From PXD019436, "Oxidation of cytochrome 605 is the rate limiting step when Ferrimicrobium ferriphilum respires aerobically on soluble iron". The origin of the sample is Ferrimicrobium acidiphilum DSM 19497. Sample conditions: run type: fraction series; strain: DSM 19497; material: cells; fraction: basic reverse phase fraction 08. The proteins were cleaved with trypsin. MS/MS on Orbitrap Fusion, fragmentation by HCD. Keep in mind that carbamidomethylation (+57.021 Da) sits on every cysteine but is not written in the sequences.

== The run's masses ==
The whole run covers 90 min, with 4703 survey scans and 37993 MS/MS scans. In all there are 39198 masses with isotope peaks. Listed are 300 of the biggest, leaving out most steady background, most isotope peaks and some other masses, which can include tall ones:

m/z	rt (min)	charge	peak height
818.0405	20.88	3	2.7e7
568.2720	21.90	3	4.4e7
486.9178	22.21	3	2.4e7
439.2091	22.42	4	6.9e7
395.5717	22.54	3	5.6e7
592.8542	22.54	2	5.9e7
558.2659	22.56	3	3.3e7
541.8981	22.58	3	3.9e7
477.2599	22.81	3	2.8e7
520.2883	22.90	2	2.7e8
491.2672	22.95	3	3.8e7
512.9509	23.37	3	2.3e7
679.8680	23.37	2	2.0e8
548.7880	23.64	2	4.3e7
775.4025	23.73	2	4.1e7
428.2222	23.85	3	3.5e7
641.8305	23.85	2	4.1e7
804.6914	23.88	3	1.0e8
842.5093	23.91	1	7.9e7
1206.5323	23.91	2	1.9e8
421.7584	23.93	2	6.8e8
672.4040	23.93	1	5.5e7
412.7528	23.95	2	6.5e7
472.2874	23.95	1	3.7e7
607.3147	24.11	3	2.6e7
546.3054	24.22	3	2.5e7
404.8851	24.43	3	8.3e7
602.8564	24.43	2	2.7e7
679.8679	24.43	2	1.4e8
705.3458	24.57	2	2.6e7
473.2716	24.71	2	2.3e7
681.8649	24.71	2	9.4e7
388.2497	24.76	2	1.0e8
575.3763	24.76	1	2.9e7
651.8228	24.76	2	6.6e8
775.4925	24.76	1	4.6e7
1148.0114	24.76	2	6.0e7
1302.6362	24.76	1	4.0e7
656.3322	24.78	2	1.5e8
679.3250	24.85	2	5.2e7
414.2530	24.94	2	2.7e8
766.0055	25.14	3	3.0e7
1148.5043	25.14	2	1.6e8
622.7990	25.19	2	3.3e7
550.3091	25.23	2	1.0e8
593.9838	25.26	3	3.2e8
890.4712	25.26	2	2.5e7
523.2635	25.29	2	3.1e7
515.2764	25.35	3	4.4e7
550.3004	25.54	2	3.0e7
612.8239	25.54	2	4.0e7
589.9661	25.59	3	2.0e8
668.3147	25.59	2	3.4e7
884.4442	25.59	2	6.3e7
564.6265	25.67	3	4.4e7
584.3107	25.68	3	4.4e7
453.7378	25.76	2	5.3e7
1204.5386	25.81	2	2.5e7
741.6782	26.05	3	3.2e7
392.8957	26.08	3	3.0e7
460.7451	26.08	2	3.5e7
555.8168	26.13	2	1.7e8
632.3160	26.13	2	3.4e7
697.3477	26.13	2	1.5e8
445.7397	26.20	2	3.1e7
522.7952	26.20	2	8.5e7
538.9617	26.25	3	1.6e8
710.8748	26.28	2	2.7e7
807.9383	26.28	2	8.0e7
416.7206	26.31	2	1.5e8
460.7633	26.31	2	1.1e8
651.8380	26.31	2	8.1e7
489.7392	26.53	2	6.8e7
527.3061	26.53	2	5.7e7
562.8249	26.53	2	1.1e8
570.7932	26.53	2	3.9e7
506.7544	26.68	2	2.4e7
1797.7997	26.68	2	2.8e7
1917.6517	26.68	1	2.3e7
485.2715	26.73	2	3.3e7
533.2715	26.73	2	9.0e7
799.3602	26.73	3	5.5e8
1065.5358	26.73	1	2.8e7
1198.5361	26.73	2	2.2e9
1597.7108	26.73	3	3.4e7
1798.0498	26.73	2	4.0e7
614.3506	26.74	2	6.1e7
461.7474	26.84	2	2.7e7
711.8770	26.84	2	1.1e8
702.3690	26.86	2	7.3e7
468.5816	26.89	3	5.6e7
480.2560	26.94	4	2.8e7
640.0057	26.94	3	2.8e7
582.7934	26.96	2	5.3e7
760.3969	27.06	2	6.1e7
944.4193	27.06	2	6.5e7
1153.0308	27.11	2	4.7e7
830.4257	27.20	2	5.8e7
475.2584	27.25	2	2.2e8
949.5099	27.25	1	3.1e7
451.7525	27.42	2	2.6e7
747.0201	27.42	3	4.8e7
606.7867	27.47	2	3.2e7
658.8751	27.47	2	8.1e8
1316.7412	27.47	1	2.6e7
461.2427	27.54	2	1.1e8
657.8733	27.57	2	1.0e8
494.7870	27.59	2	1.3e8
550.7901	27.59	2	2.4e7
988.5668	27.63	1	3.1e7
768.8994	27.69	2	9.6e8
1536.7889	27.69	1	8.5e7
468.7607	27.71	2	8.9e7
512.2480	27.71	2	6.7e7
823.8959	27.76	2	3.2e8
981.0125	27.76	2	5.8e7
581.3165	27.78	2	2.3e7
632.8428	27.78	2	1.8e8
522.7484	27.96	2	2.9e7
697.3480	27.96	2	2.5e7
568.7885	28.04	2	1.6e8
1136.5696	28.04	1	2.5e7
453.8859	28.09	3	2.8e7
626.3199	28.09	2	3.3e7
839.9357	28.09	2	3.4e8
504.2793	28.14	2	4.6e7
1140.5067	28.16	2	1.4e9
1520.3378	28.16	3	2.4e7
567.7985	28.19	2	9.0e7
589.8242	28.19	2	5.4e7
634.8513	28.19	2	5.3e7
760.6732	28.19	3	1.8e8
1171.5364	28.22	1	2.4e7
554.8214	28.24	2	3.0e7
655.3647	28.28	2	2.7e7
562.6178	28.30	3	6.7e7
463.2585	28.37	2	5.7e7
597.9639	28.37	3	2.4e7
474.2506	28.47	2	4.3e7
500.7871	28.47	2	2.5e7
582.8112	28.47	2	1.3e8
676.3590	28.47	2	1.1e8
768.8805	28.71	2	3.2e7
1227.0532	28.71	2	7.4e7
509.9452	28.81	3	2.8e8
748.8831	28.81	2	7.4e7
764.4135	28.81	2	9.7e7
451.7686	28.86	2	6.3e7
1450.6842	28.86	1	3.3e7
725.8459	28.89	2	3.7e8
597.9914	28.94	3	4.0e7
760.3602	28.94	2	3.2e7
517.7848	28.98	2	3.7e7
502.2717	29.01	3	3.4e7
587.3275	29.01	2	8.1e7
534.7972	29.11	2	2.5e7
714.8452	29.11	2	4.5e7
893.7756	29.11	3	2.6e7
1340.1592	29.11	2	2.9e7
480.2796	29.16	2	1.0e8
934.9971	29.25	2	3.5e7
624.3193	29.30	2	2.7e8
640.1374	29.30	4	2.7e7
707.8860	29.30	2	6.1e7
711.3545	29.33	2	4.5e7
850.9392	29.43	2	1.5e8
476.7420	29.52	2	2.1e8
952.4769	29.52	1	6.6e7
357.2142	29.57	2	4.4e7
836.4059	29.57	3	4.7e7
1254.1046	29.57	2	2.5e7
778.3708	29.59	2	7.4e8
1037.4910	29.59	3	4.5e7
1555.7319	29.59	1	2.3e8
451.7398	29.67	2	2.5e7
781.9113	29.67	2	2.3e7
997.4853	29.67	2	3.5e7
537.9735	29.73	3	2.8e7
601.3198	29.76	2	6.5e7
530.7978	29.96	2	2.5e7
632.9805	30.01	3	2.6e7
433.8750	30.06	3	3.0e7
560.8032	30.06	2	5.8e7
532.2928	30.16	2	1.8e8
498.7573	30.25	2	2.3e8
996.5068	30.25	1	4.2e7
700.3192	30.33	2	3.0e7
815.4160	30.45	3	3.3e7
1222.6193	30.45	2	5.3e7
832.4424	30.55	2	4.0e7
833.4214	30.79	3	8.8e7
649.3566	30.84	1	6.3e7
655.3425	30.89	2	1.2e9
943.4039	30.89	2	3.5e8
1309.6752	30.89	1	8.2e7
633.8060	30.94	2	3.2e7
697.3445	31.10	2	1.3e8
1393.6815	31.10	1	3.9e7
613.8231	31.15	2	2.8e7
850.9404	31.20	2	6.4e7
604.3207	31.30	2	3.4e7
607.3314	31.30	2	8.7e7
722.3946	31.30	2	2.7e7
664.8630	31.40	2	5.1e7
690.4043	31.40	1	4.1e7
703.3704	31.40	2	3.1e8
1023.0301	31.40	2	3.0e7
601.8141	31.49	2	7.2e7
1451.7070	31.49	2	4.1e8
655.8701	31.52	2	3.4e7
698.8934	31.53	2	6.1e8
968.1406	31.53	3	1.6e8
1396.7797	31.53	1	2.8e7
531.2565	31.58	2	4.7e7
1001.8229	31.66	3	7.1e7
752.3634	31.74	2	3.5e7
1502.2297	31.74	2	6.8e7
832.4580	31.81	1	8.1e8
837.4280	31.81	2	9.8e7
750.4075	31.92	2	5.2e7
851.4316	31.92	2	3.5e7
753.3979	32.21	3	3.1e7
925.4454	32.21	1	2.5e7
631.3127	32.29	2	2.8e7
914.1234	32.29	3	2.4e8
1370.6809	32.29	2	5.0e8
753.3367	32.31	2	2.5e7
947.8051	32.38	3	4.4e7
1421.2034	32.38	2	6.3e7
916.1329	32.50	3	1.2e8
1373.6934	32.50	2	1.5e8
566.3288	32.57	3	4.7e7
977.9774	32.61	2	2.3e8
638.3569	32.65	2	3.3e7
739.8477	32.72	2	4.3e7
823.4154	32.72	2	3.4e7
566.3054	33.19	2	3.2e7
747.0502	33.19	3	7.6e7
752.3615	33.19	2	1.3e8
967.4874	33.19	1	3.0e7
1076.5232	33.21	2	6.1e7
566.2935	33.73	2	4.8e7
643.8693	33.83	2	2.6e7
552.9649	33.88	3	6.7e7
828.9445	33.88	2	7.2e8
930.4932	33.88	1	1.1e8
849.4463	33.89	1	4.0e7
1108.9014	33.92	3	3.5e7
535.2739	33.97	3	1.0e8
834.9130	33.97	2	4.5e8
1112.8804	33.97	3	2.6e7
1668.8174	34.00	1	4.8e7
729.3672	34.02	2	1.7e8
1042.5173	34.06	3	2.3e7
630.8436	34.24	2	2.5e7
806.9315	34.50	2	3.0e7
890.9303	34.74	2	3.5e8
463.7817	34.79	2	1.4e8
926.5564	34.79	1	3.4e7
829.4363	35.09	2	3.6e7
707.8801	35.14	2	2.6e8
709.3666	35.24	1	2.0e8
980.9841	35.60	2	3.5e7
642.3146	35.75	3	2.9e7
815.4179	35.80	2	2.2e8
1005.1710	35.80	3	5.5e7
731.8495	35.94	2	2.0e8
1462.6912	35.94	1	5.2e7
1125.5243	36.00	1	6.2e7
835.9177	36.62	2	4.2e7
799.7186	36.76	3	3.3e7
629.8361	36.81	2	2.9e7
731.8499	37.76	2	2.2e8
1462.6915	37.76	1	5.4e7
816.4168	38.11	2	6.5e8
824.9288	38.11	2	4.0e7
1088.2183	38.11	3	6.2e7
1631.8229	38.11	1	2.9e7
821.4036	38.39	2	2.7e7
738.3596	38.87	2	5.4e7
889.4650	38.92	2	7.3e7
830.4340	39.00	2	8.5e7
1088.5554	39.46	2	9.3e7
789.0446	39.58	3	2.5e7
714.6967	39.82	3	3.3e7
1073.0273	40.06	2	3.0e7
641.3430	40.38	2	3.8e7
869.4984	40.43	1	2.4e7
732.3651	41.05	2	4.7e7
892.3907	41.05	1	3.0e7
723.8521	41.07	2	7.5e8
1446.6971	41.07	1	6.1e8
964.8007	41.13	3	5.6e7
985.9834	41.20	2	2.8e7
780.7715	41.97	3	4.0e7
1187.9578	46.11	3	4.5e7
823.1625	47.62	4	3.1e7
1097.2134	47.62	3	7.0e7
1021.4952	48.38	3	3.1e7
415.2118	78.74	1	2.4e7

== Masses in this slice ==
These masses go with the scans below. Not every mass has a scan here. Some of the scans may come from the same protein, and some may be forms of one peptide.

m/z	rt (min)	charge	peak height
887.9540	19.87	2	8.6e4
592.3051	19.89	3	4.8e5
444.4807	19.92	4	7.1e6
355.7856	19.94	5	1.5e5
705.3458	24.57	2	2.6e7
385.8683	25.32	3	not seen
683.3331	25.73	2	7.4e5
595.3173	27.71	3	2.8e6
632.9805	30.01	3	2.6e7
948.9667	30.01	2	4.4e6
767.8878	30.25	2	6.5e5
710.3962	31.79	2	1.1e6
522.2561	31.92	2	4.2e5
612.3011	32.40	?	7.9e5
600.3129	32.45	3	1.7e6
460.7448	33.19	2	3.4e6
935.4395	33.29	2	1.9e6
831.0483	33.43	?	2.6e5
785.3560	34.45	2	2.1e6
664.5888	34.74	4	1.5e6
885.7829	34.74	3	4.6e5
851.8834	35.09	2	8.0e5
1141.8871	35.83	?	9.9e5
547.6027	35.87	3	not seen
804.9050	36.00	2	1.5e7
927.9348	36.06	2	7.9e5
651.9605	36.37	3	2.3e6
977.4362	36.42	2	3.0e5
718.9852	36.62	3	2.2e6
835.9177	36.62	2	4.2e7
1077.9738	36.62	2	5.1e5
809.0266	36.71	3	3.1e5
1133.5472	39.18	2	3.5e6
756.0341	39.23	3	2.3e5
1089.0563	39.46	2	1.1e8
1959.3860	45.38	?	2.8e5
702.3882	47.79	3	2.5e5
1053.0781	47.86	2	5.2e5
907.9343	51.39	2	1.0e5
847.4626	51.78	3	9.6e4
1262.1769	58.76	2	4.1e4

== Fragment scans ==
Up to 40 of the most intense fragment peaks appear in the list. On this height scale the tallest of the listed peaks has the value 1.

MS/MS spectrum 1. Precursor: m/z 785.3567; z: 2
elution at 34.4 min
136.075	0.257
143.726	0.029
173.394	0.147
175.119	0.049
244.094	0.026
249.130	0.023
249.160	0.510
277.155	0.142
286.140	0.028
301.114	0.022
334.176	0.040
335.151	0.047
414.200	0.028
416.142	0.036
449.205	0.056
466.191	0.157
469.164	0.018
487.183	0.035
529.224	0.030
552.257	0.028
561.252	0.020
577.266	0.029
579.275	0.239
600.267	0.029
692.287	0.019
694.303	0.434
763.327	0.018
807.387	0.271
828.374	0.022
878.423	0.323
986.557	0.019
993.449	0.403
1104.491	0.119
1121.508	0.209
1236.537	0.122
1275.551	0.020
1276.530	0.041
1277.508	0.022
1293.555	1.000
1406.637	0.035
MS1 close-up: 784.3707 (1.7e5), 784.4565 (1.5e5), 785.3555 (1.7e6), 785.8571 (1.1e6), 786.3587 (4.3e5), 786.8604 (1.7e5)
Peptide: YLGDQDAIDIMCR
Confidence: confident
Source protein: Succinate dehydrogenase flavoprotein subunit (sdhA, A0A0D8FVX5)
Ions assigned: 175.119 y1, 335.151 y2, 466.191 y3, 579.275 y4, 694.303 y5, 807.387 y6, 878.423 y7, 993.449 y8, 1121.508 y9, 561.252 y9²⁺, 1236.537 y10, 1293.555 y11, 1406.637 y12, 277.155 b2, 334.176 b3, 449.205 b4, 577.266 b5, 692.287 b6, 763.327 b7, 1104.491 y9-NH3, 552.257 y9-H2O²⁺, 1275.551 y11-H2O, 1276.530 y11-NH3, 249.160 a2, 244.094 internal-DQ, 286.140 internal-LGD, 301.114 internal-GDQ, 414.200 internal-LGDQ, 416.142 internal-GDQD, 136.075 immonium Y

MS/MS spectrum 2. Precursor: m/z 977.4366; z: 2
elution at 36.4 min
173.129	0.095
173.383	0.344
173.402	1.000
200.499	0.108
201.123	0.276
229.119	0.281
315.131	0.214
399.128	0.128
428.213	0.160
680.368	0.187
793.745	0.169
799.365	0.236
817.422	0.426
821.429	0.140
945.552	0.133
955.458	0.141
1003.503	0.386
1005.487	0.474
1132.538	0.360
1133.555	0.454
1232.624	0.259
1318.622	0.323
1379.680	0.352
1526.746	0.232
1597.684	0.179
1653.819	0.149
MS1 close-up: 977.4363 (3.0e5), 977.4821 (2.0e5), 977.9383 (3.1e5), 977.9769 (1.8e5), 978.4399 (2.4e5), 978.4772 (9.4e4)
Peptide: VEEDYWEWHAFDTVK
Confidence: fairly confident
Source protein: Succinate dehydrogenase flavoprotein subunit (sdhA, A0A0D8FVX5)
Ions assigned: 680.368 y6, 817.422 y7, 1003.503 y8, 1132.538 y9, 1318.622 y10, 229.119 b2, 201.123 a2

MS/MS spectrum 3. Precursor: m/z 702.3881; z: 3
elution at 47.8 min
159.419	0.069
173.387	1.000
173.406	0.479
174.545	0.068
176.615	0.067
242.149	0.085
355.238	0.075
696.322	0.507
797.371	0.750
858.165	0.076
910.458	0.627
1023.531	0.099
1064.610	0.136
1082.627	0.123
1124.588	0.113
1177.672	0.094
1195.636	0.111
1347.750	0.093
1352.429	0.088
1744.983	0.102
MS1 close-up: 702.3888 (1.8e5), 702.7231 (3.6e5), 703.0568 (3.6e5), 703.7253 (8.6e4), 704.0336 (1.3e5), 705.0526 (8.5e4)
Peptide: AGLLASVGAGIATLITPSDYSK
Confidence: fairly confident
Source protein: Phosphorylated carbohydrates phosphatase (FEAC_25140, A0A0D8FU21)
Ions assigned: 696.322 y6, 797.371 y7, 910.458 y8, 1023.531 y9, 1124.588 y10, 1195.636 y11, 242.149 b3, 355.238 b4, 1082.627 b13, 1064.610 b13-H2O

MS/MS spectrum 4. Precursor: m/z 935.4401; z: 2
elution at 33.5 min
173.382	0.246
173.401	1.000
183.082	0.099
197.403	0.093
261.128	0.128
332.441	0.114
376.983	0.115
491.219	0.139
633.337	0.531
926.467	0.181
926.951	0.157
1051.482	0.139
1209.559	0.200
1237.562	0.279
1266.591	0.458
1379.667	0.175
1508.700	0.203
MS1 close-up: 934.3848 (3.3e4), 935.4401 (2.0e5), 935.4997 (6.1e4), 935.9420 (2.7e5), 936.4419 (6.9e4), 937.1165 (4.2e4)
Peptide: M[+15.9949]LTEIGSM[+15.9949]ENVPDFVR
Confidence: fairly confident
Source protein: Citrate synthase (aarA, A0A0D8FWD8)
Ions assigned: 633.337 y5, 1209.559 y10, 1266.591 y11, 1379.667 y12, 1508.700 y13, 261.128 b2, 491.219 b4, 1237.562 b11

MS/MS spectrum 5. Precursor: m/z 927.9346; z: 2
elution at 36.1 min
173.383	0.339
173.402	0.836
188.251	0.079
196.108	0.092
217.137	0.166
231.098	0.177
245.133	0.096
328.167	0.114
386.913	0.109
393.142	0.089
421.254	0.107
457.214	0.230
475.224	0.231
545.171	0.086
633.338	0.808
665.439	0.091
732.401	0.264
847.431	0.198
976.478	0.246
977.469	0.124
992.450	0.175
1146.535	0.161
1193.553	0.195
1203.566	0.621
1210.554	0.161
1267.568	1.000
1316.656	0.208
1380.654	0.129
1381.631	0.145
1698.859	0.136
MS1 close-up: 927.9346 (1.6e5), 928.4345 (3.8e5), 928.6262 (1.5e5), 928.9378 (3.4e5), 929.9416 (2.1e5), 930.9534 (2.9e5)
Peptide: MLTEIGSM[+15.9949]EN[+0.9840]VPDFVR
Confidence: confident
Source protein: Citrate synthase (aarA, A0A0D8FWD8)
Ions assigned: 421.254 y3, 633.338 y5, 732.401 y6, 847.431 y7, 976.478 y8, 1210.554 y10, 1267.568 y11, 1380.654 y12, 245.133 b2, 475.224 b4, 1203.566 y11-CH4SO, 1316.656 y12-CH4SO, 328.167 b3-H2O, 457.214 b4-H2O, 217.137 a2, 231.098 internal-TE

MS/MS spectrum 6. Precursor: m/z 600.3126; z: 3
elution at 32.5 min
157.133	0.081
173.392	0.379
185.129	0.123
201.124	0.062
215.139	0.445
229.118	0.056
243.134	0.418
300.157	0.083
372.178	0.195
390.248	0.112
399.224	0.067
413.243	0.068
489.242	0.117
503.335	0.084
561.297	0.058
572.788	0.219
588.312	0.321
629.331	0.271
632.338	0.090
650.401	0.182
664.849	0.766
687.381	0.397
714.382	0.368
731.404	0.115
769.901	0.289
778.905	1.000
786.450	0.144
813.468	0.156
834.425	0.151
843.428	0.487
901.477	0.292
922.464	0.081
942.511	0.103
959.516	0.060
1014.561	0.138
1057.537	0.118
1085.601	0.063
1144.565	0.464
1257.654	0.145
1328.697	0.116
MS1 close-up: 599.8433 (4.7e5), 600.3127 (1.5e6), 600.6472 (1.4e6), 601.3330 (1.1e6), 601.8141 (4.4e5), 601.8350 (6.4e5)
Peptide: LEEVALSDEYFISRK
Confidence: confident
Source protein: Citrate synthase (aarA, A0A0D8FWD8)
Ions assigned: 390.248 y3, 503.335 y4, 650.401 y5, 813.468 y6, 942.511 y7, 1057.537 y8, 1144.565 y9, 572.788 y9²⁺, 1257.654 y10, 629.331 y10²⁺, 1328.697 y11, 664.849 y11²⁺, 714.382 y12²⁺, 778.905 y13²⁺, 843.428 y14²⁺, 243.134 b2, 372.178 b3, 769.901 y13-H2O²⁺, 834.425 y14-H2O²⁺, 215.139 a2, 201.124 internal-LS, 229.118 internal-EV, 300.157 internal-EVA
Another precursor seems to contribute: LALDVVVEQGR, 2+, precursor 599.84. Ions: 185.129 b2, 413.243 b4, 489.242 y4, 588.312 y5, 687.381 y6, 786.450 y7, 901.477 y8, 1014.561 y9, 1085.601 y10

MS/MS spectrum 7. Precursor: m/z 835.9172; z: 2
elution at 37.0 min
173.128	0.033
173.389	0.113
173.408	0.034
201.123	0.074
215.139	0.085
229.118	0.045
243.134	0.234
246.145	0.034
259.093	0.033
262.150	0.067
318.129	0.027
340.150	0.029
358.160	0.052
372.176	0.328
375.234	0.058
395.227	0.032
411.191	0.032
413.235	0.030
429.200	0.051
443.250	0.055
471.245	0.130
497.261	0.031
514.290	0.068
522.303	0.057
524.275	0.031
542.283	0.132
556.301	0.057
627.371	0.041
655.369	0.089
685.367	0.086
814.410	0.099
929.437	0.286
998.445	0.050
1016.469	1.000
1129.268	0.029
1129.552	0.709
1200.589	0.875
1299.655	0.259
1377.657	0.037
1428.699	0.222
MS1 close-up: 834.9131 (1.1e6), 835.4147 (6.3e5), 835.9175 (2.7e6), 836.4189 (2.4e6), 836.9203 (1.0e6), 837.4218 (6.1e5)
Against scan 6, this peptide measures about 128.10 Da lighter. Recurring here: scan 6's b2 and b3. Moved by the same mass: scan 6's y3 to 262.150 (y2 here), y4 to 375.234 (y3 here), y5 to 522.303 (y4 here), y6 to 685.367 (y5 here), y7 to 814.410 (y6 here).
Peptide: LEEVALSDEYFISR
Confidence: confident
Source protein: Citrate synthase (aarA, A0A0D8FWD8)
Ions assigned: 262.150 y2, 375.234 y3, 522.303 y4, 685.367 y5, 814.410 y6, 929.437 y7, 1016.469 y8, 1129.552 y9, 1200.589 y10, 1299.655 y11, 1428.699 y12, 243.134 b2, 372.176 b3, 471.245 b4, 542.283 b5, 655.369 b6, 524.275 b5-H2O, 215.139 a2, 443.250 a4, 514.290 a5, 627.371 a6, 173.128 internal-LS-CO, 201.123 internal-LS, 229.118 internal-EV, 259.093 internal-EE, 340.150 internal-EEV-H2O, 358.160 internal-EEV, 429.200 internal-EEVA

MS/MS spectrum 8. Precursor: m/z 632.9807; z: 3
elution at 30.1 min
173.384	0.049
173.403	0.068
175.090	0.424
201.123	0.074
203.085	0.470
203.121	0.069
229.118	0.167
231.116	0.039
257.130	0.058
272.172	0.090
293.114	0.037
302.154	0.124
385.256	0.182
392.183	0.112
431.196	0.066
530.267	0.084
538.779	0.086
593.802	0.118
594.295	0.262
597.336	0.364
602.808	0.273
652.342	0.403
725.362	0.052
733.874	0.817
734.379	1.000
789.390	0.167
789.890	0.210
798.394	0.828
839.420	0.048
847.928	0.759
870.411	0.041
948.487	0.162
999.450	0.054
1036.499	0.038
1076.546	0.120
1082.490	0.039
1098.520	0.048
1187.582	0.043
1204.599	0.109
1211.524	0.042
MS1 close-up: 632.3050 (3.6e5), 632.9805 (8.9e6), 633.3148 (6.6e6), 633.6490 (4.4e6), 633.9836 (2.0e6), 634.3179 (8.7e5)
Peptide: AMVEYVQQVDHPDLPR
Confidence: confident
Source protein: Succinate dehydrogenase flavoprotein subunit (sdhA, A0A0D8FVX5)
Ions assigned: 272.172 y2, 385.256 y3, 597.336 y5, 948.487 y8, 1076.546 y9, 538.779 y9²⁺, 1204.599 y10, 602.808 y10²⁺, 652.342 y11²⁺, 733.874 y12²⁺, 798.394 y13²⁺, 847.928 y14²⁺, 203.085 b2, 302.154 b3, 431.196 b4, 530.267 y9-NH3²⁺, 1187.582 y10-NH3, 593.802 y10-H2O²⁺, 594.295 y10-NH3²⁺, 725.362 y12-NH3²⁺, 789.390 y13-H2O²⁺, 839.420 y14-NH3²⁺, 175.090 a2, 201.123 internal-VE-CO, 203.121 internal-MV-CO, 229.118 internal-VE, 231.116 internal-MV, 293.114 internal-EY, 392.183 internal-VEY, 734.379 y12²⁺ M+1, 789.890 y13-H2O²⁺ M+1

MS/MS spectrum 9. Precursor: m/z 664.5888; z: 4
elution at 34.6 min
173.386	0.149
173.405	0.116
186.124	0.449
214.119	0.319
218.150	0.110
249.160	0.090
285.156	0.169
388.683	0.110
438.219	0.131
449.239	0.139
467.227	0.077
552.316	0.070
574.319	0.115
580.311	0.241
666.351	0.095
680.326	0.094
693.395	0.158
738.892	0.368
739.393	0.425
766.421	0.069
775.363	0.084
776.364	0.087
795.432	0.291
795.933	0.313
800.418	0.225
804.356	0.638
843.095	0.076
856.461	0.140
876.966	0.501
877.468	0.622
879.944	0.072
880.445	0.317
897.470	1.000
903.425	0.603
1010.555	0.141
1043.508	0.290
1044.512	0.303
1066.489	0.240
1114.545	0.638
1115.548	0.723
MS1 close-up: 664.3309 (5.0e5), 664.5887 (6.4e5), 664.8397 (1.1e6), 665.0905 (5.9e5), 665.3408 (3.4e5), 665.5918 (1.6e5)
Peptide: GAGPDKDYVYLDLTHLPPEQIDAK
Confidence: fairly confident
Source protein: Succinate dehydrogenase flavoprotein subunit (sdhA, A0A0D8FVX5)
Ions assigned: 218.150 y2, 574.319 y5, 800.418 y7, 897.470 y8, 449.239 y8²⁺, 1010.555 y9, 738.892 y13²⁺, 795.432 y14²⁺, 876.966 y15²⁺, 843.095 y22³⁺, 804.356 b8, 903.425 b9, 1066.489 b10, 879.944 b16²⁺, 880.445 y8-NH3, 776.364 a8, 467.227 internal-DLTH, 680.326 internal-PPEQID, 739.393 y13²⁺ M+1, 795.933 y14²⁺ M+1, 877.468 y15²⁺ M+1

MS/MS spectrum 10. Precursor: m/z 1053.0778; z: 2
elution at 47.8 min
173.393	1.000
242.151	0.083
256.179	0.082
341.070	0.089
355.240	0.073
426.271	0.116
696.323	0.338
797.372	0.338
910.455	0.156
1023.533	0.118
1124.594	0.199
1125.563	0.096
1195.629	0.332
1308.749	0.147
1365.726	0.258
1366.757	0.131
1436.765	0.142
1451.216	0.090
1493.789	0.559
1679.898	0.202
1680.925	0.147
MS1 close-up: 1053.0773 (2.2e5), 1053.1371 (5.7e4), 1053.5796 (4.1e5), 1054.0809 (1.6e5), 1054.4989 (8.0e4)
The same neutral mass as scan 3, in a different charge state and at about the same time. Recurring here: that scan's b3, b4, y6, y7, y8, y9, y10 and y11.
Peptide: AGLLASVGAGIATLITPSDYSK
Confidence: confident
Source protein: Phosphorylated carbohydrates phosphatase (FEAC_25140, A0A0D8FU21)
Ions assigned: 696.323 y6, 797.372 y7, 910.455 y8, 1023.533 y9, 1124.594 y10, 1195.629 y11, 1365.726 y13, 1436.765 y14, 1493.789 y15, 1679.898 y17, 242.151 b3, 355.240 b4, 426.271 b5

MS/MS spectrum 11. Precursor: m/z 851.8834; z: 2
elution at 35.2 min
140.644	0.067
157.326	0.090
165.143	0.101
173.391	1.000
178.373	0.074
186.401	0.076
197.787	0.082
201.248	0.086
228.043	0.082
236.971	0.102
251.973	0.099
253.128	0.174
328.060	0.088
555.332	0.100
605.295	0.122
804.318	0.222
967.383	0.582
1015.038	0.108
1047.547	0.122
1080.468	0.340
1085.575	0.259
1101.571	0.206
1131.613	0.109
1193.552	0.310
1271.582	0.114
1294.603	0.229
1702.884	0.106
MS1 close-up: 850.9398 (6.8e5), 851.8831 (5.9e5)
Peptide: SASYTLLYDYSDAPH
Confidence: fairly confident
Source protein: Polyketide cyclase / dehydrase and lipid transport (FEAC_02840, A0A0D8FYV1)
Ions assigned: 253.128 y2, 804.318 y7, 967.383 y8, 1080.468 y9, 1193.552 y10, 1294.603 y11, 605.295 b6-H2O

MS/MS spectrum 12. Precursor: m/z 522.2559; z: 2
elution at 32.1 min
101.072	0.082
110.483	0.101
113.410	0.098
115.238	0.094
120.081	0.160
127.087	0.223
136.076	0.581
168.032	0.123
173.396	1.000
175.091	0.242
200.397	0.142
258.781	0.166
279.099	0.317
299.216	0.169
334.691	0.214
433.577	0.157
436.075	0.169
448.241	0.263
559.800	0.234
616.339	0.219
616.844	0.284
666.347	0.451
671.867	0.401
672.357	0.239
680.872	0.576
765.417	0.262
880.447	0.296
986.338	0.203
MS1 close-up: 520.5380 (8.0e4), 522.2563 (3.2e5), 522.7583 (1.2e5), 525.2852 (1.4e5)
Peptide: YDVFDVTGK
Confidence: leaning
Source protein: Citrate synthase (aarA, A0A0D8FWD8), if the peptide is right
Ions assigned: 666.347 y6, 765.417 y7, 880.447 y8, 279.099 b2, 120.081 immonium F, 136.076 immonium Y

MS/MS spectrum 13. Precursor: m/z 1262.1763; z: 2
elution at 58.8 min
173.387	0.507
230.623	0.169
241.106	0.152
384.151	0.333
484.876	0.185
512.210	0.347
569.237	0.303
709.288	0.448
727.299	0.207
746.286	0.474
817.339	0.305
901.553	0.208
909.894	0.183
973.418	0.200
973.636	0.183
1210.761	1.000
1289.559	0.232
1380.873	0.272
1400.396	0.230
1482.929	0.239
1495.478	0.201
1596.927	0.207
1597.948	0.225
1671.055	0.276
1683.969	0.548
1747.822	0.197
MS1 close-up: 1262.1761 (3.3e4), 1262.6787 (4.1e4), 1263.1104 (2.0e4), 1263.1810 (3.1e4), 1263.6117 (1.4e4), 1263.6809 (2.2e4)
Peptide: TN[-17.0265]GQQGGTLSDTGLPVIILWTLGAK
Confidence: doubtful
Runners-up: TNGQ[-17.0265]QGGTLSDTGLPVIILWTLGAK [doubtful]
The doubt is over which residue is modified.
Source protein: Putative nitroreductase (FEAC_26080, A0A0D8FQU7), if the peptide is right
Ions assigned under the best match: 901.553 y8, 1210.761 y11, 1380.873 y13, 1596.927 y15, 1683.969 y16, 384.151 b4, 512.210 b5, 569.237 b6, 727.299 b8, 709.288 b8-H2O

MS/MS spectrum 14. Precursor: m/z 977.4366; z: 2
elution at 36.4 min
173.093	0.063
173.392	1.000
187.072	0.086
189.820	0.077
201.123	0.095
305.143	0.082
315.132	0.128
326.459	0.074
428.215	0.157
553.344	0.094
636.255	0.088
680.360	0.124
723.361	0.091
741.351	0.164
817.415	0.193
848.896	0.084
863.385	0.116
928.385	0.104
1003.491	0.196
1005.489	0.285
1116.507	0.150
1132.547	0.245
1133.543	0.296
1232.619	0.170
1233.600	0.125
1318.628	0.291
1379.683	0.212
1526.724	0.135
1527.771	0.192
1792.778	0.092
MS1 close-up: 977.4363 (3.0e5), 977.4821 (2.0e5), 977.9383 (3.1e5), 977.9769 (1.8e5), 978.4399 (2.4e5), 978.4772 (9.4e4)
Same precursor as scan 2 and at about the same time. Shared peaks include that scan's y6, y7, y8, y9 and y10.
Peptide: VEEDYWEWHAFDTVK
Confidence: confident
Source protein: Succinate dehydrogenase flavoprotein subunit (sdhA, A0A0D8FVX5)
Ions assigned: 680.360 y6, 817.415 y7, 1003.491 y8, 1132.547 y9, 1318.628 y10, 741.351 y11²⁺, 863.385 y13²⁺, 636.255 b5, 201.123 a2, 1133.543 y9 M+1

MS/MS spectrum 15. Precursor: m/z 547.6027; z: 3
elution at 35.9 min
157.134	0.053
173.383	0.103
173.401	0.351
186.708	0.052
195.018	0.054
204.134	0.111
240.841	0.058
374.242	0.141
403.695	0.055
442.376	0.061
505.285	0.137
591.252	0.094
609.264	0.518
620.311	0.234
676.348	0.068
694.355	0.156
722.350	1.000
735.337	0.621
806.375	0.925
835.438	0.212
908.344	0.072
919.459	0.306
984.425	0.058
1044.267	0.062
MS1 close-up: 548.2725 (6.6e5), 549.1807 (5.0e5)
Peptide: EHDLGGILADDMGLGK
Confidence: confident
Source protein: RNA polymerase-associated protein RapA (FEAC_10560, A0A0D8FVH5)
Ions assigned: 204.134 y2, 374.242 y4, 505.285 y5, 620.311 y6, 735.337 y7, 806.375 y8, 403.695 y8²⁺, 919.459 y9, 609.264 b6, 722.350 b7, 835.438 b8, 591.252 b6-H2O, 694.355 a7

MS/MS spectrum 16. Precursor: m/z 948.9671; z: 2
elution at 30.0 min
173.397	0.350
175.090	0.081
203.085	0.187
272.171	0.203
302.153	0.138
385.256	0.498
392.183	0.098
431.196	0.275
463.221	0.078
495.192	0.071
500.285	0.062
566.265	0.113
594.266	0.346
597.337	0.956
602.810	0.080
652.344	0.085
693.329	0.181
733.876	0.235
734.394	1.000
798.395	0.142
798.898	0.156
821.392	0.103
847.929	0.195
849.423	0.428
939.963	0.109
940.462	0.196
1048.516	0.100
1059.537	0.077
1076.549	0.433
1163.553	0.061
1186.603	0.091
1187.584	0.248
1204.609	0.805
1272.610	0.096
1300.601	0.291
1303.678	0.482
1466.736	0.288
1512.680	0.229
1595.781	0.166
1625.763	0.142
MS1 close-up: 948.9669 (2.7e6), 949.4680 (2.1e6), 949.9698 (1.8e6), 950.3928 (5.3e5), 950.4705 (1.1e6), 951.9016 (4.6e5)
The same neutral mass as scan 8, in a different charge state and at about the same time. Shared peaks include scan 8's y5, y9, y10, y10²⁺, y11²⁺, y12²⁺, y13²⁺ and y14²⁺.
Peptide: AMVEYVQQVDHPDLPR
Confidence: confident
Source protein: Succinate dehydrogenase flavoprotein subunit (sdhA, A0A0D8FVX5)
Ions assigned: 272.171 y2, 385.256 y3, 500.285 y4, 597.337 y5, 734.394 y6, 849.423 y7, 1076.549 y9, 1204.609 y10, 602.810 y10²⁺, 1303.678 y11, 652.344 y11²⁺, 1466.736 y12, 733.876 y12²⁺, 1595.781 y13, 798.395 y13²⁺, 847.929 y14²⁺, 203.085 b2, 302.153 b3, 431.196 b4, 594.266 b5, 693.329 b6, 821.392 b7, 1048.516 b9, 1163.553 b10, 1300.601 b11, 1512.680 b13, 1625.763 b14, 1186.603 y10-H2O, 1187.584 y10-NH3, 175.090 a2, 566.265 a5, 1272.610 a11, 939.963 prec-H2O²⁺, 940.462 prec-NH3²⁺, 392.183 internal-VEY, 798.898 y13²⁺ M+1

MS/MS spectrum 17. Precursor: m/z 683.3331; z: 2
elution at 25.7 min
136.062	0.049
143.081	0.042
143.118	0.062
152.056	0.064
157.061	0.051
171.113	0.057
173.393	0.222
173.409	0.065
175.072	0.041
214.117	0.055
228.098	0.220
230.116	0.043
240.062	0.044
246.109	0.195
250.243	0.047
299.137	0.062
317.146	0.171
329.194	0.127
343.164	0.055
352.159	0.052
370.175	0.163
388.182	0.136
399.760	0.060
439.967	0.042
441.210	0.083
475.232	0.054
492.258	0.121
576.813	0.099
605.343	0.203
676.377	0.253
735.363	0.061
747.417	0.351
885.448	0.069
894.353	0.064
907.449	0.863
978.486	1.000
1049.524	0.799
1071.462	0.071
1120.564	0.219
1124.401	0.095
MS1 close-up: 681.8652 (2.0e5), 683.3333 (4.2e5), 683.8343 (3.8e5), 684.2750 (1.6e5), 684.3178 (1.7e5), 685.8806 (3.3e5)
Peptide: SSAAAACAALYGPR
Confidence: confident
Source protein: Citrate synthase (aarA, A0A0D8FWD8)
Ions assigned: 329.194 y3, 492.258 y4, 605.343 y5, 676.377 y6, 747.417 y7, 907.449 y8, 978.486 y9, 1049.524 y10, 1120.564 y11, 175.072 b2, 246.109 b3, 317.146 b4, 388.182 b5, 475.232 y4-NH3, 157.061 b2-H2O, 228.098 b3-H2O, 299.137 b4-H2O, 370.175 b5-H2O, 441.210 b6-H2O, 143.081 internal-AA, 214.117 internal-AAA, 230.116 internal-SAA

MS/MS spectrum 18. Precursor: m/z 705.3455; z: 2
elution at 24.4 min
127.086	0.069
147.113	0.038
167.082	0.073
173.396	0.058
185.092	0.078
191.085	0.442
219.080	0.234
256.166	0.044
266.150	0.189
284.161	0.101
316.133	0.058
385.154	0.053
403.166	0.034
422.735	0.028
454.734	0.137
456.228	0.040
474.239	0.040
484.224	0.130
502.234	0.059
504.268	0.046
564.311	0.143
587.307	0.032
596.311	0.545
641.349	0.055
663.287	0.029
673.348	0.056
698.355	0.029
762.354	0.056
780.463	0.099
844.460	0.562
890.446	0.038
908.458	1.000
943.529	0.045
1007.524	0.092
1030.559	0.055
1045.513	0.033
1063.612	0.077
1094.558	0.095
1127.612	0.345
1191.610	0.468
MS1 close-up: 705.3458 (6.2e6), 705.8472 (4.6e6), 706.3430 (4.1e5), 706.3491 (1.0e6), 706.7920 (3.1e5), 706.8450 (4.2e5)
Peptide: no confident match

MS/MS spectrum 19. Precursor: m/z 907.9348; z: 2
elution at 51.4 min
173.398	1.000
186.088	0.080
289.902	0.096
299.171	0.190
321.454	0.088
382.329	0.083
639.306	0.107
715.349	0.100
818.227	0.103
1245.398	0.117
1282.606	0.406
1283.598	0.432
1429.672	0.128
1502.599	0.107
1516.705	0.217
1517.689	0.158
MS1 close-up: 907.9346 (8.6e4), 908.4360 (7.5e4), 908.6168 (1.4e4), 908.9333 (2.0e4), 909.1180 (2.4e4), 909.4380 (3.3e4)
Peptide: NALSFPENFLSMMWK
Confidence: fairly confident
Source protein: Citrate synthase (aarA, A0A0D8FWD8)
Ions assigned: 1282.606 y10, 1429.672 y11, 1516.705 y12, 186.088 b2, 299.171 b3

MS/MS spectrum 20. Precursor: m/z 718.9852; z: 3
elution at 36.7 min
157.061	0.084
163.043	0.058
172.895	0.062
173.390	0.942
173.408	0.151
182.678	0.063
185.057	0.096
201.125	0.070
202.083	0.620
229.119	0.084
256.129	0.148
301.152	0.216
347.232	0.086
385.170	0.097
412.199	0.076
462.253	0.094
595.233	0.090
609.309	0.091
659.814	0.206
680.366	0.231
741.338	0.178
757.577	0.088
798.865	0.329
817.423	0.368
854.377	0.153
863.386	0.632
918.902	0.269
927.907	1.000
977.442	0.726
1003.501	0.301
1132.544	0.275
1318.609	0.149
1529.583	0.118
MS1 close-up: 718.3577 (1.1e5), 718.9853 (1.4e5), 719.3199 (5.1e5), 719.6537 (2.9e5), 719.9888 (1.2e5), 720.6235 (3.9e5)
Relative to scan 2, the neutral mass is about 201.08 Da heavier. Recurring here: scan 2's y6, y7, y8, y9 and y10.
Peptide: SNVEEDYWEWHAFDTVK
Confidence: confident
Source protein: Succinate dehydrogenase flavoprotein subunit (sdhA, A0A0D8FVX5)
Ions assigned: 347.232 y3, 462.253 y4, 680.366 y6, 817.423 y7, 1003.501 y8, 1132.544 y9, 1318.609 y10, 659.814 y10²⁺, 741.338 y11²⁺, 798.865 y12²⁺, 863.386 y13²⁺, 927.907 y14²⁺, 977.442 y15²⁺, 202.083 b2, 301.152 b3, 854.377 y13-H2O²⁺, 918.902 y14-H2O²⁺, 185.057 b2-NH3, 1529.583 b12-NH3, 201.125 internal-TV, 229.119 internal-VE

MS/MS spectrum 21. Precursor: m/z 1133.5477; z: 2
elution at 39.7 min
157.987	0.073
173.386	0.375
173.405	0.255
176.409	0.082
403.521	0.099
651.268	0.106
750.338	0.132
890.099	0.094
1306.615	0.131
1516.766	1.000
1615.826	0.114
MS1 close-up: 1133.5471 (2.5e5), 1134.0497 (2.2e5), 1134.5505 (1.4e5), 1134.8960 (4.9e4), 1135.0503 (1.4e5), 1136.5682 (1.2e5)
Peptide: TGESFEVPIVDGTVSAQ[+0.9840]QWSK
Confidence: doubtful
Runners-up: TGESFEVPIVDGTVSAQQ[+0.9840]WSK [doubtful]
The doubt is over which residue is modified.
Source protein: Citrate synthase (aarA, A0A0D8FWD8), if the peptide is right
Ions assigned under the best match: 1306.615 y12, 1516.766 y14, 1615.826 y15, 651.268 b6, 750.338 b7

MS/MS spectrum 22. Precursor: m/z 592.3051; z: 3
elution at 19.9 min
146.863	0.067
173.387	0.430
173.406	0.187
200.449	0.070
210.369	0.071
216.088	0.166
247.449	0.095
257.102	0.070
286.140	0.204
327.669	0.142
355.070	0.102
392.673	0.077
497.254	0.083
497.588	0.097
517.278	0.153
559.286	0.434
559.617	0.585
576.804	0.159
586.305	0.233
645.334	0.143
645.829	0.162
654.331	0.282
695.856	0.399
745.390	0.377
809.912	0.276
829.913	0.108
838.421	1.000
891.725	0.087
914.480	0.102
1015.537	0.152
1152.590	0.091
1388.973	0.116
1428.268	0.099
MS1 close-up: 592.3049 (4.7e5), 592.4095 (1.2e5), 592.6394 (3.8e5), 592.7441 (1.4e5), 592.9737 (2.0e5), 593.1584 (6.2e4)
Peptide: VGEVTHHTFIHENVR
Confidence: confident
Source protein: Citrate synthase (aarA, A0A0D8FWD8)
Ions assigned: 517.278 y4, 654.331 y5, 327.669 y5²⁺, 914.480 y7, 1015.537 y8, 1152.590 y9, 576.804 y9²⁺, 645.334 y10²⁺, 695.856 y11²⁺, 745.390 y12²⁺, 809.912 y13²⁺, 838.421 y14²⁺, 559.286 y14³⁺, 286.140 b3, 829.913 y14-NH3²⁺, 586.305 prec-H2O³⁺, 559.617 y14³⁺ M+1

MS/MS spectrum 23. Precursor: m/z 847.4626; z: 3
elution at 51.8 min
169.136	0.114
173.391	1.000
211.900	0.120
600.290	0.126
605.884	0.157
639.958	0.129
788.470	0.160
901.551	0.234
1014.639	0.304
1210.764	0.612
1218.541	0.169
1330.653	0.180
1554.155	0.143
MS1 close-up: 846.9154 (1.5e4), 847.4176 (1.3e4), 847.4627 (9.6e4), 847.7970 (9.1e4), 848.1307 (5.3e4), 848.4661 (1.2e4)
Peptide: TNGQQGGTLSDTGLPVIILWTLGAK
Confidence: tentative
Source protein: Putative nitroreductase (FEAC_26080, A0A0D8FQU7), if the peptide is right
Ions assigned: 788.470 y7, 901.551 y8, 1014.639 y9, 1210.764 y11, 605.884 y11²⁺

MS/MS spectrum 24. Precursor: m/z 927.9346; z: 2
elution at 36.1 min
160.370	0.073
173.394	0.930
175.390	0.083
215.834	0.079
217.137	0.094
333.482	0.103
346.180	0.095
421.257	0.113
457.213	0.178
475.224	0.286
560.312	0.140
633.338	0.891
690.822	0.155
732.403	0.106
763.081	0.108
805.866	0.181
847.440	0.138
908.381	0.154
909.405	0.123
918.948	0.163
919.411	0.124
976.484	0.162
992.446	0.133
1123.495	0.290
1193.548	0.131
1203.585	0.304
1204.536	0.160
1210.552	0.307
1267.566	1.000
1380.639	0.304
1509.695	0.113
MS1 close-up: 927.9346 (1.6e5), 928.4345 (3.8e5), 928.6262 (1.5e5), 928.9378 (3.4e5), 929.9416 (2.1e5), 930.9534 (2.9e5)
The same precursor as scan 5 and at about the same time. Recurring here: that scan's y3, y5, y6, y7, y8, y10, y11 and y12.
Peptide: MLTEIGSM[+15.9949]EN[+0.9840]VPDFVR
Confidence: confident
Source protein: Citrate synthase (aarA, A0A0D8FWD8)
Ions assigned: 421.257 y3, 633.338 y5, 732.403 y6, 847.440 y7, 976.484 y8, 1123.495 y9, 1210.552 y10, 1267.566 y11, 1380.639 y12, 690.822 y12²⁺, 1509.695 y13, 805.866 y14²⁺, 346.180 b3, 475.224 b4, 457.213 b4-H2O, 1204.536 b11-H2O, 217.137 a2, 919.411 prec-NH3²⁺

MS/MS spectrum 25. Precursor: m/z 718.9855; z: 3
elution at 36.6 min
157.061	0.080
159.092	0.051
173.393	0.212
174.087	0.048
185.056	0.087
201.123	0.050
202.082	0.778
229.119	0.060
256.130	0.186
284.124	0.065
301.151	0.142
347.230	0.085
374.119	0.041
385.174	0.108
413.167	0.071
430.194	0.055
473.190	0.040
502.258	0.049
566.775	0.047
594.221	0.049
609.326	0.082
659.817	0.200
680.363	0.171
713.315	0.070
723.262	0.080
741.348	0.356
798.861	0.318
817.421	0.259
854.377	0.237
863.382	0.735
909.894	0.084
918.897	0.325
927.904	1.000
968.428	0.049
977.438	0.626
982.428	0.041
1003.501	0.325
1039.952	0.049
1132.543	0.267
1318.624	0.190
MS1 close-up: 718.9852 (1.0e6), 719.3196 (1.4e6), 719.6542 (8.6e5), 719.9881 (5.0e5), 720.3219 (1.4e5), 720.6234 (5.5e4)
The same precursor as scan 20 and at about the same time. Recurring here: that scan's y9, y10, y10²⁺, y11²⁺, y12²⁺, y13²⁺, y14²⁺ and y15²⁺.
Peptide: SNVEEDYWEWHAFDTVK
Confidence: confident
Source protein: Succinate dehydrogenase flavoprotein subunit (sdhA, A0A0D8FVX5)
Ions assigned: 347.230 y3, 609.326 y5, 680.363 y6, 817.421 y7, 1003.501 y8, 502.258 y8²⁺, 1132.543 y9, 566.775 y9²⁺, 1318.624 y10, 659.817 y10²⁺, 741.348 y11²⁺, 798.861 y12²⁺, 863.382 y13²⁺, 927.904 y14²⁺, 977.438 y15²⁺, 202.082 b2, 301.151 b3, 430.194 b4, 854.377 y13-H2O²⁺, 918.897 y14-H2O²⁺, 968.428 y15-H2O²⁺, 185.056 b2-NH3, 284.124 b3-NH3, 413.167 b4-NH3, 174.087 a2, 713.315 prec-NH3³⁺, 201.123 internal-TV, 229.119 internal-VE, 374.119 internal-EED, 473.190 internal-VEED, 594.221 internal-EDYW, 159.092 immonium W

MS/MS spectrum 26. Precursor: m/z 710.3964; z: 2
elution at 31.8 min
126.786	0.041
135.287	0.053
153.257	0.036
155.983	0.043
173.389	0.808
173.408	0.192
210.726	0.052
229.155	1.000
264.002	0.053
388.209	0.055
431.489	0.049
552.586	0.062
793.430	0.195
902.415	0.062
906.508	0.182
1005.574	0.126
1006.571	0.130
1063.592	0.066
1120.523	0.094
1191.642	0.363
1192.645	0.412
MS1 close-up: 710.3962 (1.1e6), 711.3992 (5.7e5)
Peptide: IHPGSTTVIVGEPL
Confidence: fairly confident
Source protein: 1-acyl-sn-glycerol-3-phosphate acyltransferase (plsC1, A0A0D8FU43)
Ions assigned: 229.155 y2, 793.430 b8, 906.508 b9, 1005.574 b10, 1191.642 b12, 388.209 b8-H2O²⁺, 1006.571 b10 M+1, 1192.645 b12 M+1

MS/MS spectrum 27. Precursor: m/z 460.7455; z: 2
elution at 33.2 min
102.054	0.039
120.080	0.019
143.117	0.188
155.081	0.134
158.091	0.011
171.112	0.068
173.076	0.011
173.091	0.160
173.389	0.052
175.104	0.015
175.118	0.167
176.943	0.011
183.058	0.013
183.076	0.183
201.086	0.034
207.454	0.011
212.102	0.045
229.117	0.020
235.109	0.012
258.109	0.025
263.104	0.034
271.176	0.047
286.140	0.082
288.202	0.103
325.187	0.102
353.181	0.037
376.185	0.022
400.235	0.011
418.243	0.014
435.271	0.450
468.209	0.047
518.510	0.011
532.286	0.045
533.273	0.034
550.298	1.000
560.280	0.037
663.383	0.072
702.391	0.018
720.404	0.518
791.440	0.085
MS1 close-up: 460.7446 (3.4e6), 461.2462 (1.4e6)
Peptide: EAGLDFLR
Confidence: confident
Source protein: (S)-mandelate dehydrogenase (mdlB2, A0A0D8FUE4)
Ions assigned: 175.118 y1, 288.202 y2, 435.271 y3, 550.298 y4, 663.383 y5, 720.404 y6, 791.440 y7, 201.086 b2, 258.109 b3, 158.091 y1-NH3, 271.176 y2-NH3, 418.243 y3-NH3, 532.286 y4-H2O, 533.273 y4-NH3, 702.391 y6-H2O, 183.076 b2-H2O, 353.181 b4-H2O, 468.209 b5-H2O, 102.054 a1, 173.091 a2, 143.117 internal-GL-CO, 171.112 internal-GL, 229.117 internal-LD, 235.109 internal-DF-CO, 263.104 internal-DF, 286.140 internal-GLD, 376.185 internal-LDF, 120.080 immonium F

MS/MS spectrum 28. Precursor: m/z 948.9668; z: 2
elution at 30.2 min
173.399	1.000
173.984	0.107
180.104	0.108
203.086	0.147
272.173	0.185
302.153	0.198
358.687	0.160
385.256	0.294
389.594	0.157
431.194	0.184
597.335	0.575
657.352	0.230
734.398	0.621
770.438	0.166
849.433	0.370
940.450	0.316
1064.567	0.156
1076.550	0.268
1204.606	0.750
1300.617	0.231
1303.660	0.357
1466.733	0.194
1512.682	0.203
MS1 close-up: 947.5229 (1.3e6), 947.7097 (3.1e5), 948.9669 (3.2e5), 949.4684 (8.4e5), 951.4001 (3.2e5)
The same precursor as scan 16 and at about the same time. Shared peaks include scan 16's y3, y5, y6, y7, y9, y10, y11 and y12.
Peptide: AMVEYVQQVDHPDLPR
Confidence: confident
Source protein: Succinate dehydrogenase flavoprotein subunit (sdhA, A0A0D8FVX5)
Ions assigned: 272.173 y2, 385.256 y3, 597.335 y5, 734.398 y6, 849.433 y7, 1076.550 y9, 1204.606 y10, 1303.660 y11, 1466.733 y12, 203.086 b2, 302.153 b3, 431.194 b4, 1300.617 b11, 1512.682 b13, 940.450 prec-NH3²⁺

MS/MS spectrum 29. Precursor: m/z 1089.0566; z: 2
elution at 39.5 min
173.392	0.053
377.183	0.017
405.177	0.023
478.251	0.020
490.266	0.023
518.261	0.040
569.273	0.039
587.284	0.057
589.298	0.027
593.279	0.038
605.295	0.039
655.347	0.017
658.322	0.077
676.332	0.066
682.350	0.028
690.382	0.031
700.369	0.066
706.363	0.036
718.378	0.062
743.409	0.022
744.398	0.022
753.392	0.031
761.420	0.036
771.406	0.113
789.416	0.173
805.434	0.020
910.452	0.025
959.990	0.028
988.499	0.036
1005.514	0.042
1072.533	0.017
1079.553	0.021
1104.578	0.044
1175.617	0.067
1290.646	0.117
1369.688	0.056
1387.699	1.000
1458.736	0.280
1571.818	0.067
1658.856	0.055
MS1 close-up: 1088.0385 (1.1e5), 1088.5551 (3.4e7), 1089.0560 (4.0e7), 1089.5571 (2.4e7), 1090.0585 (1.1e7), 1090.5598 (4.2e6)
Peptide: LAVTMNSMLARLDASAEQQK
Confidence: tentative
Source protein: histidine kinase (arlS1, A0A0D8FXY9), if the peptide is right
Ions assigned: 744.398 b14²⁺, 988.499 y18-NH3²⁺, 700.369 b13-NH3²⁺
Another precursor seems to contribute: LSGPYSLAPNAVAEVIDTQTK, 2+, precursor 1087.57. Ions: 518.261 b5, 605.295 b6, 718.378 b7, 789.416 b8

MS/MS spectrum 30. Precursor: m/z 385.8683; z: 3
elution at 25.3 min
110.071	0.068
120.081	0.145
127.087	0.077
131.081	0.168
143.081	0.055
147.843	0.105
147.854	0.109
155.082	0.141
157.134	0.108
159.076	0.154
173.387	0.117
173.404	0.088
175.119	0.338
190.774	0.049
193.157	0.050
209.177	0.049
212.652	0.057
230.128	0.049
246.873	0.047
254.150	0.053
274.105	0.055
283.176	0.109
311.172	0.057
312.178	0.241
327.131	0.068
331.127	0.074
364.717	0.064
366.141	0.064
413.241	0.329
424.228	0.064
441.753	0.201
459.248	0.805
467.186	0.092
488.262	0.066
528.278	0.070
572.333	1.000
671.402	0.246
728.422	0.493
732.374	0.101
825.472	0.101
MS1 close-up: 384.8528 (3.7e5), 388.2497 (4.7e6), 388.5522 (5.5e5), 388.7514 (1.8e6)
Peptide: TGDGPGVLFHR
Confidence: confident
Source protein: Succinate dehydrogenase flavoprotein subunit (sdhA, A0A0D8FVX5)
Ions assigned: 175.119 y1, 312.178 y2, 459.248 y3, 230.128 y3²⁺, 572.333 y4, 671.402 y5, 728.422 y6, 364.717 y6²⁺, 825.472 y7, 413.241 y7²⁺, 441.753 y8²⁺, 159.076 b2, 274.105 b3, 331.127 b4, 467.186 b6-H2O, 131.081 a2, 127.087 internal-GP-CO, 155.082 internal-GP, 254.150 internal-PGV, 311.172 internal-GPGV, 327.131 internal-GDGP, 110.071 immonium H, 120.081 immonium F

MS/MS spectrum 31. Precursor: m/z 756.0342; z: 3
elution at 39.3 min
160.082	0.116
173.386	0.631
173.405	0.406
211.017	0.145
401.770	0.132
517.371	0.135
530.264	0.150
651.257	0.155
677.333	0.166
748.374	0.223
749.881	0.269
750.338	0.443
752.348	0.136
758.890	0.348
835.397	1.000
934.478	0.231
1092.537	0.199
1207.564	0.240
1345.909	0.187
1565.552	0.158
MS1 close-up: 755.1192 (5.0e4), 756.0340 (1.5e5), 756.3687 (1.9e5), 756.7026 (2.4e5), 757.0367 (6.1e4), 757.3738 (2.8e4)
Peptide: TGESFEVPIVDGTVSAQ[+0.9840]QWSK
Confidence: tentative
Runners-up: TGESFEVPIVDGTVSAQQ[+0.9840]WSK [doubtful]
The doubt is over which residue is modified.
Source protein: Citrate synthase (aarA, A0A0D8FWD8)
Ions assigned under the best match: 677.333 y5, 748.374 y6, 835.397 y7, 934.478 y8, 1092.537 y10, 1207.564 y11, 758.890 y14²⁺, 651.257 b6, 750.338 b7, 530.264 y4-H2O, 749.881 y14-H2O²⁺

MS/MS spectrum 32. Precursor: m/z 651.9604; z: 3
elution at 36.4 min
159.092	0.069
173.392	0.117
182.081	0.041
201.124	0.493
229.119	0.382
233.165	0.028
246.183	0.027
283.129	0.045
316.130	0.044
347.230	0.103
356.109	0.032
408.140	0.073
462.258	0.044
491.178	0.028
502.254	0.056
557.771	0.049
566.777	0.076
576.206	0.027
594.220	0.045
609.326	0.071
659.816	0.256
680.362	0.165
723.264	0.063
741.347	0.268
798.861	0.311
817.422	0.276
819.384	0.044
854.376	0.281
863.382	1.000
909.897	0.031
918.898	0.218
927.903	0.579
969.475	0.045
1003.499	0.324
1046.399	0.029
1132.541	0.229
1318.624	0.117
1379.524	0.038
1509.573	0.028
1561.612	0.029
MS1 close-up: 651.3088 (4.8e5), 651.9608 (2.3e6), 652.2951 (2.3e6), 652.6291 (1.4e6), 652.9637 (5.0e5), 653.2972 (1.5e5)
The same neutral mass as scan 2, in a different charge state and at about the same time. Recurring here: that scan's b2, y6, y7, y8, y9 and y10.
Peptide: VEEDYWEWHAFDTVK
Confidence: confident
Source protein: Succinate dehydrogenase flavoprotein subunit (sdhA, A0A0D8FVX5)
Ions assigned: 246.183 y2, 347.230 y3, 462.258 y4, 609.326 y5, 680.362 y6, 817.422 y7, 1003.499 y8, 502.254 y8²⁺, 1132.541 y9, 566.777 y9²⁺, 1318.624 y10, 659.816 y10²⁺, 741.347 y11²⁺, 798.861 y12²⁺, 863.382 y13²⁺, 927.903 y14²⁺, 229.119 b2, 557.771 y9-H2O²⁺, 854.376 y13-H2O²⁺, 918.898 y14-H2O²⁺, 201.124 a2, 316.130 internal-WE, 408.140 internal-EDY, 594.220 internal-EDYW, 159.092 immonium W

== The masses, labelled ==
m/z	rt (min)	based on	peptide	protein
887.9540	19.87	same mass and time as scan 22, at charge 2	VGEVTHHTFIHENVR	aarA
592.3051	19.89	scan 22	VGEVTHHTFIHENVR	aarA
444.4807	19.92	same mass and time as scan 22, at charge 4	VGEVTHHTFIHENVR	aarA
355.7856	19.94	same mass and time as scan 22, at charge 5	VGEVTHHTFIHENVR	aarA
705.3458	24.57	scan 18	unlabelled	-
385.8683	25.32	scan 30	TGDGPGVLFHR	sdhA
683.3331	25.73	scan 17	SSAAAACAALYGPR	aarA
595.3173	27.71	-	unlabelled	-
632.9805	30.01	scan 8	AMVEYVQQVDHPDLPR	sdhA
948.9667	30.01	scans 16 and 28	AMVEYVQQVDHPDLPR	sdhA
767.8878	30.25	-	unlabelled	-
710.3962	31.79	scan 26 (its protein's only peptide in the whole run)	IHPGSTTVIVGEPL	plsC1 (rests on one peptide)
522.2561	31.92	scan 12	YDVFDVTGK (uncertain)	aarA, if the peptide is right
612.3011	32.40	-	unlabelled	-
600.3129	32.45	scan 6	LEEVALSDEYFISRK	aarA
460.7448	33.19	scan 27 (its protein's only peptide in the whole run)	EAGLDFLR	mdlB2 (rests on one peptide)
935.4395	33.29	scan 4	M[+15.9949]LTEIGSM[+15.9949]ENVPDFVR	aarA
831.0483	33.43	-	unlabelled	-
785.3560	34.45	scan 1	YLGDQDAIDIMCR	sdhA
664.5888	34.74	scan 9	GAGPDKDYVYLDLTHLPPEQIDAK	sdhA
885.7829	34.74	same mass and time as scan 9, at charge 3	GAGPDKDYVYLDLTHLPPEQIDAK	sdhA
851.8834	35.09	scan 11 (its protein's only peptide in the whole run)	SASYTLLYDYSDAPH	Polyketide cyclase / dehydrase and lipid transport (A0A0D8FYV1) (rests on one peptide)
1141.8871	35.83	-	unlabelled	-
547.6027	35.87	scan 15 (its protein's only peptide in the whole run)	EHDLGGILADDMGLGK	RNA polymerase-associated protein RapA (A0A0D8FVH5) (rests on one peptide)
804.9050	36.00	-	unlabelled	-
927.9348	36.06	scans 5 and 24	MLTEIGSM[+15.9949]EN[+0.9840]VPDFVR	aarA
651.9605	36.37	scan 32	VEEDYWEWHAFDTVK	sdhA
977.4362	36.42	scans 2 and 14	VEEDYWEWHAFDTVK	sdhA
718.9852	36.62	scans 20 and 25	SNVEEDYWEWHAFDTVK	sdhA
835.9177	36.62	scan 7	LEEVALSDEYFISR	aarA
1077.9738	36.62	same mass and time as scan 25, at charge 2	SNVEEDYWEWHAFDTVK	sdhA
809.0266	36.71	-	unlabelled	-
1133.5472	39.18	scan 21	TGESFEVPIVDGTVSAQ[+0.9840]QWSK (only a guess)	aarA, if the peptide is right
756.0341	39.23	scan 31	TGESFEVPIVDGTVSAQ[+0.9840]QWSK (site uncertain)	aarA
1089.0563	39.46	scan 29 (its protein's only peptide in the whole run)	LAVTMNSMLARLDASAEQQK (uncertain)	arlS1, if the peptide is right (rests on one peptide)
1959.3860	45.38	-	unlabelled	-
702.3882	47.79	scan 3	AGLLASVGAGIATLITPSDYSK	Phosphorylated carbohydrates phosphatase (A0A0D8FU21)
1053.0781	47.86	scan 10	AGLLASVGAGIATLITPSDYSK	Phosphorylated carbohydrates phosphatase (A0A0D8FU21)
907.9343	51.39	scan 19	NALSFPENFLSMMWK	aarA
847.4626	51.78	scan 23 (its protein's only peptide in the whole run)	TNGQQGGTLSDTGLPVIILWTLGAK (uncertain)	Putative nitroreductase (A0A0D8FQU7), if the peptide is right (rests on one peptide)
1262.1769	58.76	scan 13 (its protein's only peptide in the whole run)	TN[-17.0265]GQQGGTLSDTGLPVIILWTLGAK (only a guess)	Putative nitroreductase (A0A0D8FQU7), if the peptide is right (rests on one peptide)

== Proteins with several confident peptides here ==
- Scans 1, 2, 8, 9, 14, 16, 20, 25, 28, 30 and 32: 6 peptides of Succinate dehydrogenase flavoprotein subunit (sdhA, A0A0D8FVX5). These scans cover residues 57-73, 77-89, 221-231, 304-327 and 416-431 of its 583 residues.
- Scans 4, 5, 6, 7, 17, 19, 22, 24 and 31: 7 peptides of Citrate synthase (aarA, A0A0D8FWD8). These scans cover residues 12-32, 102-116, 188-202, 249-262, 273-288 and 338-352 of its 422 residues. Scans 12 and 21 may belong here too.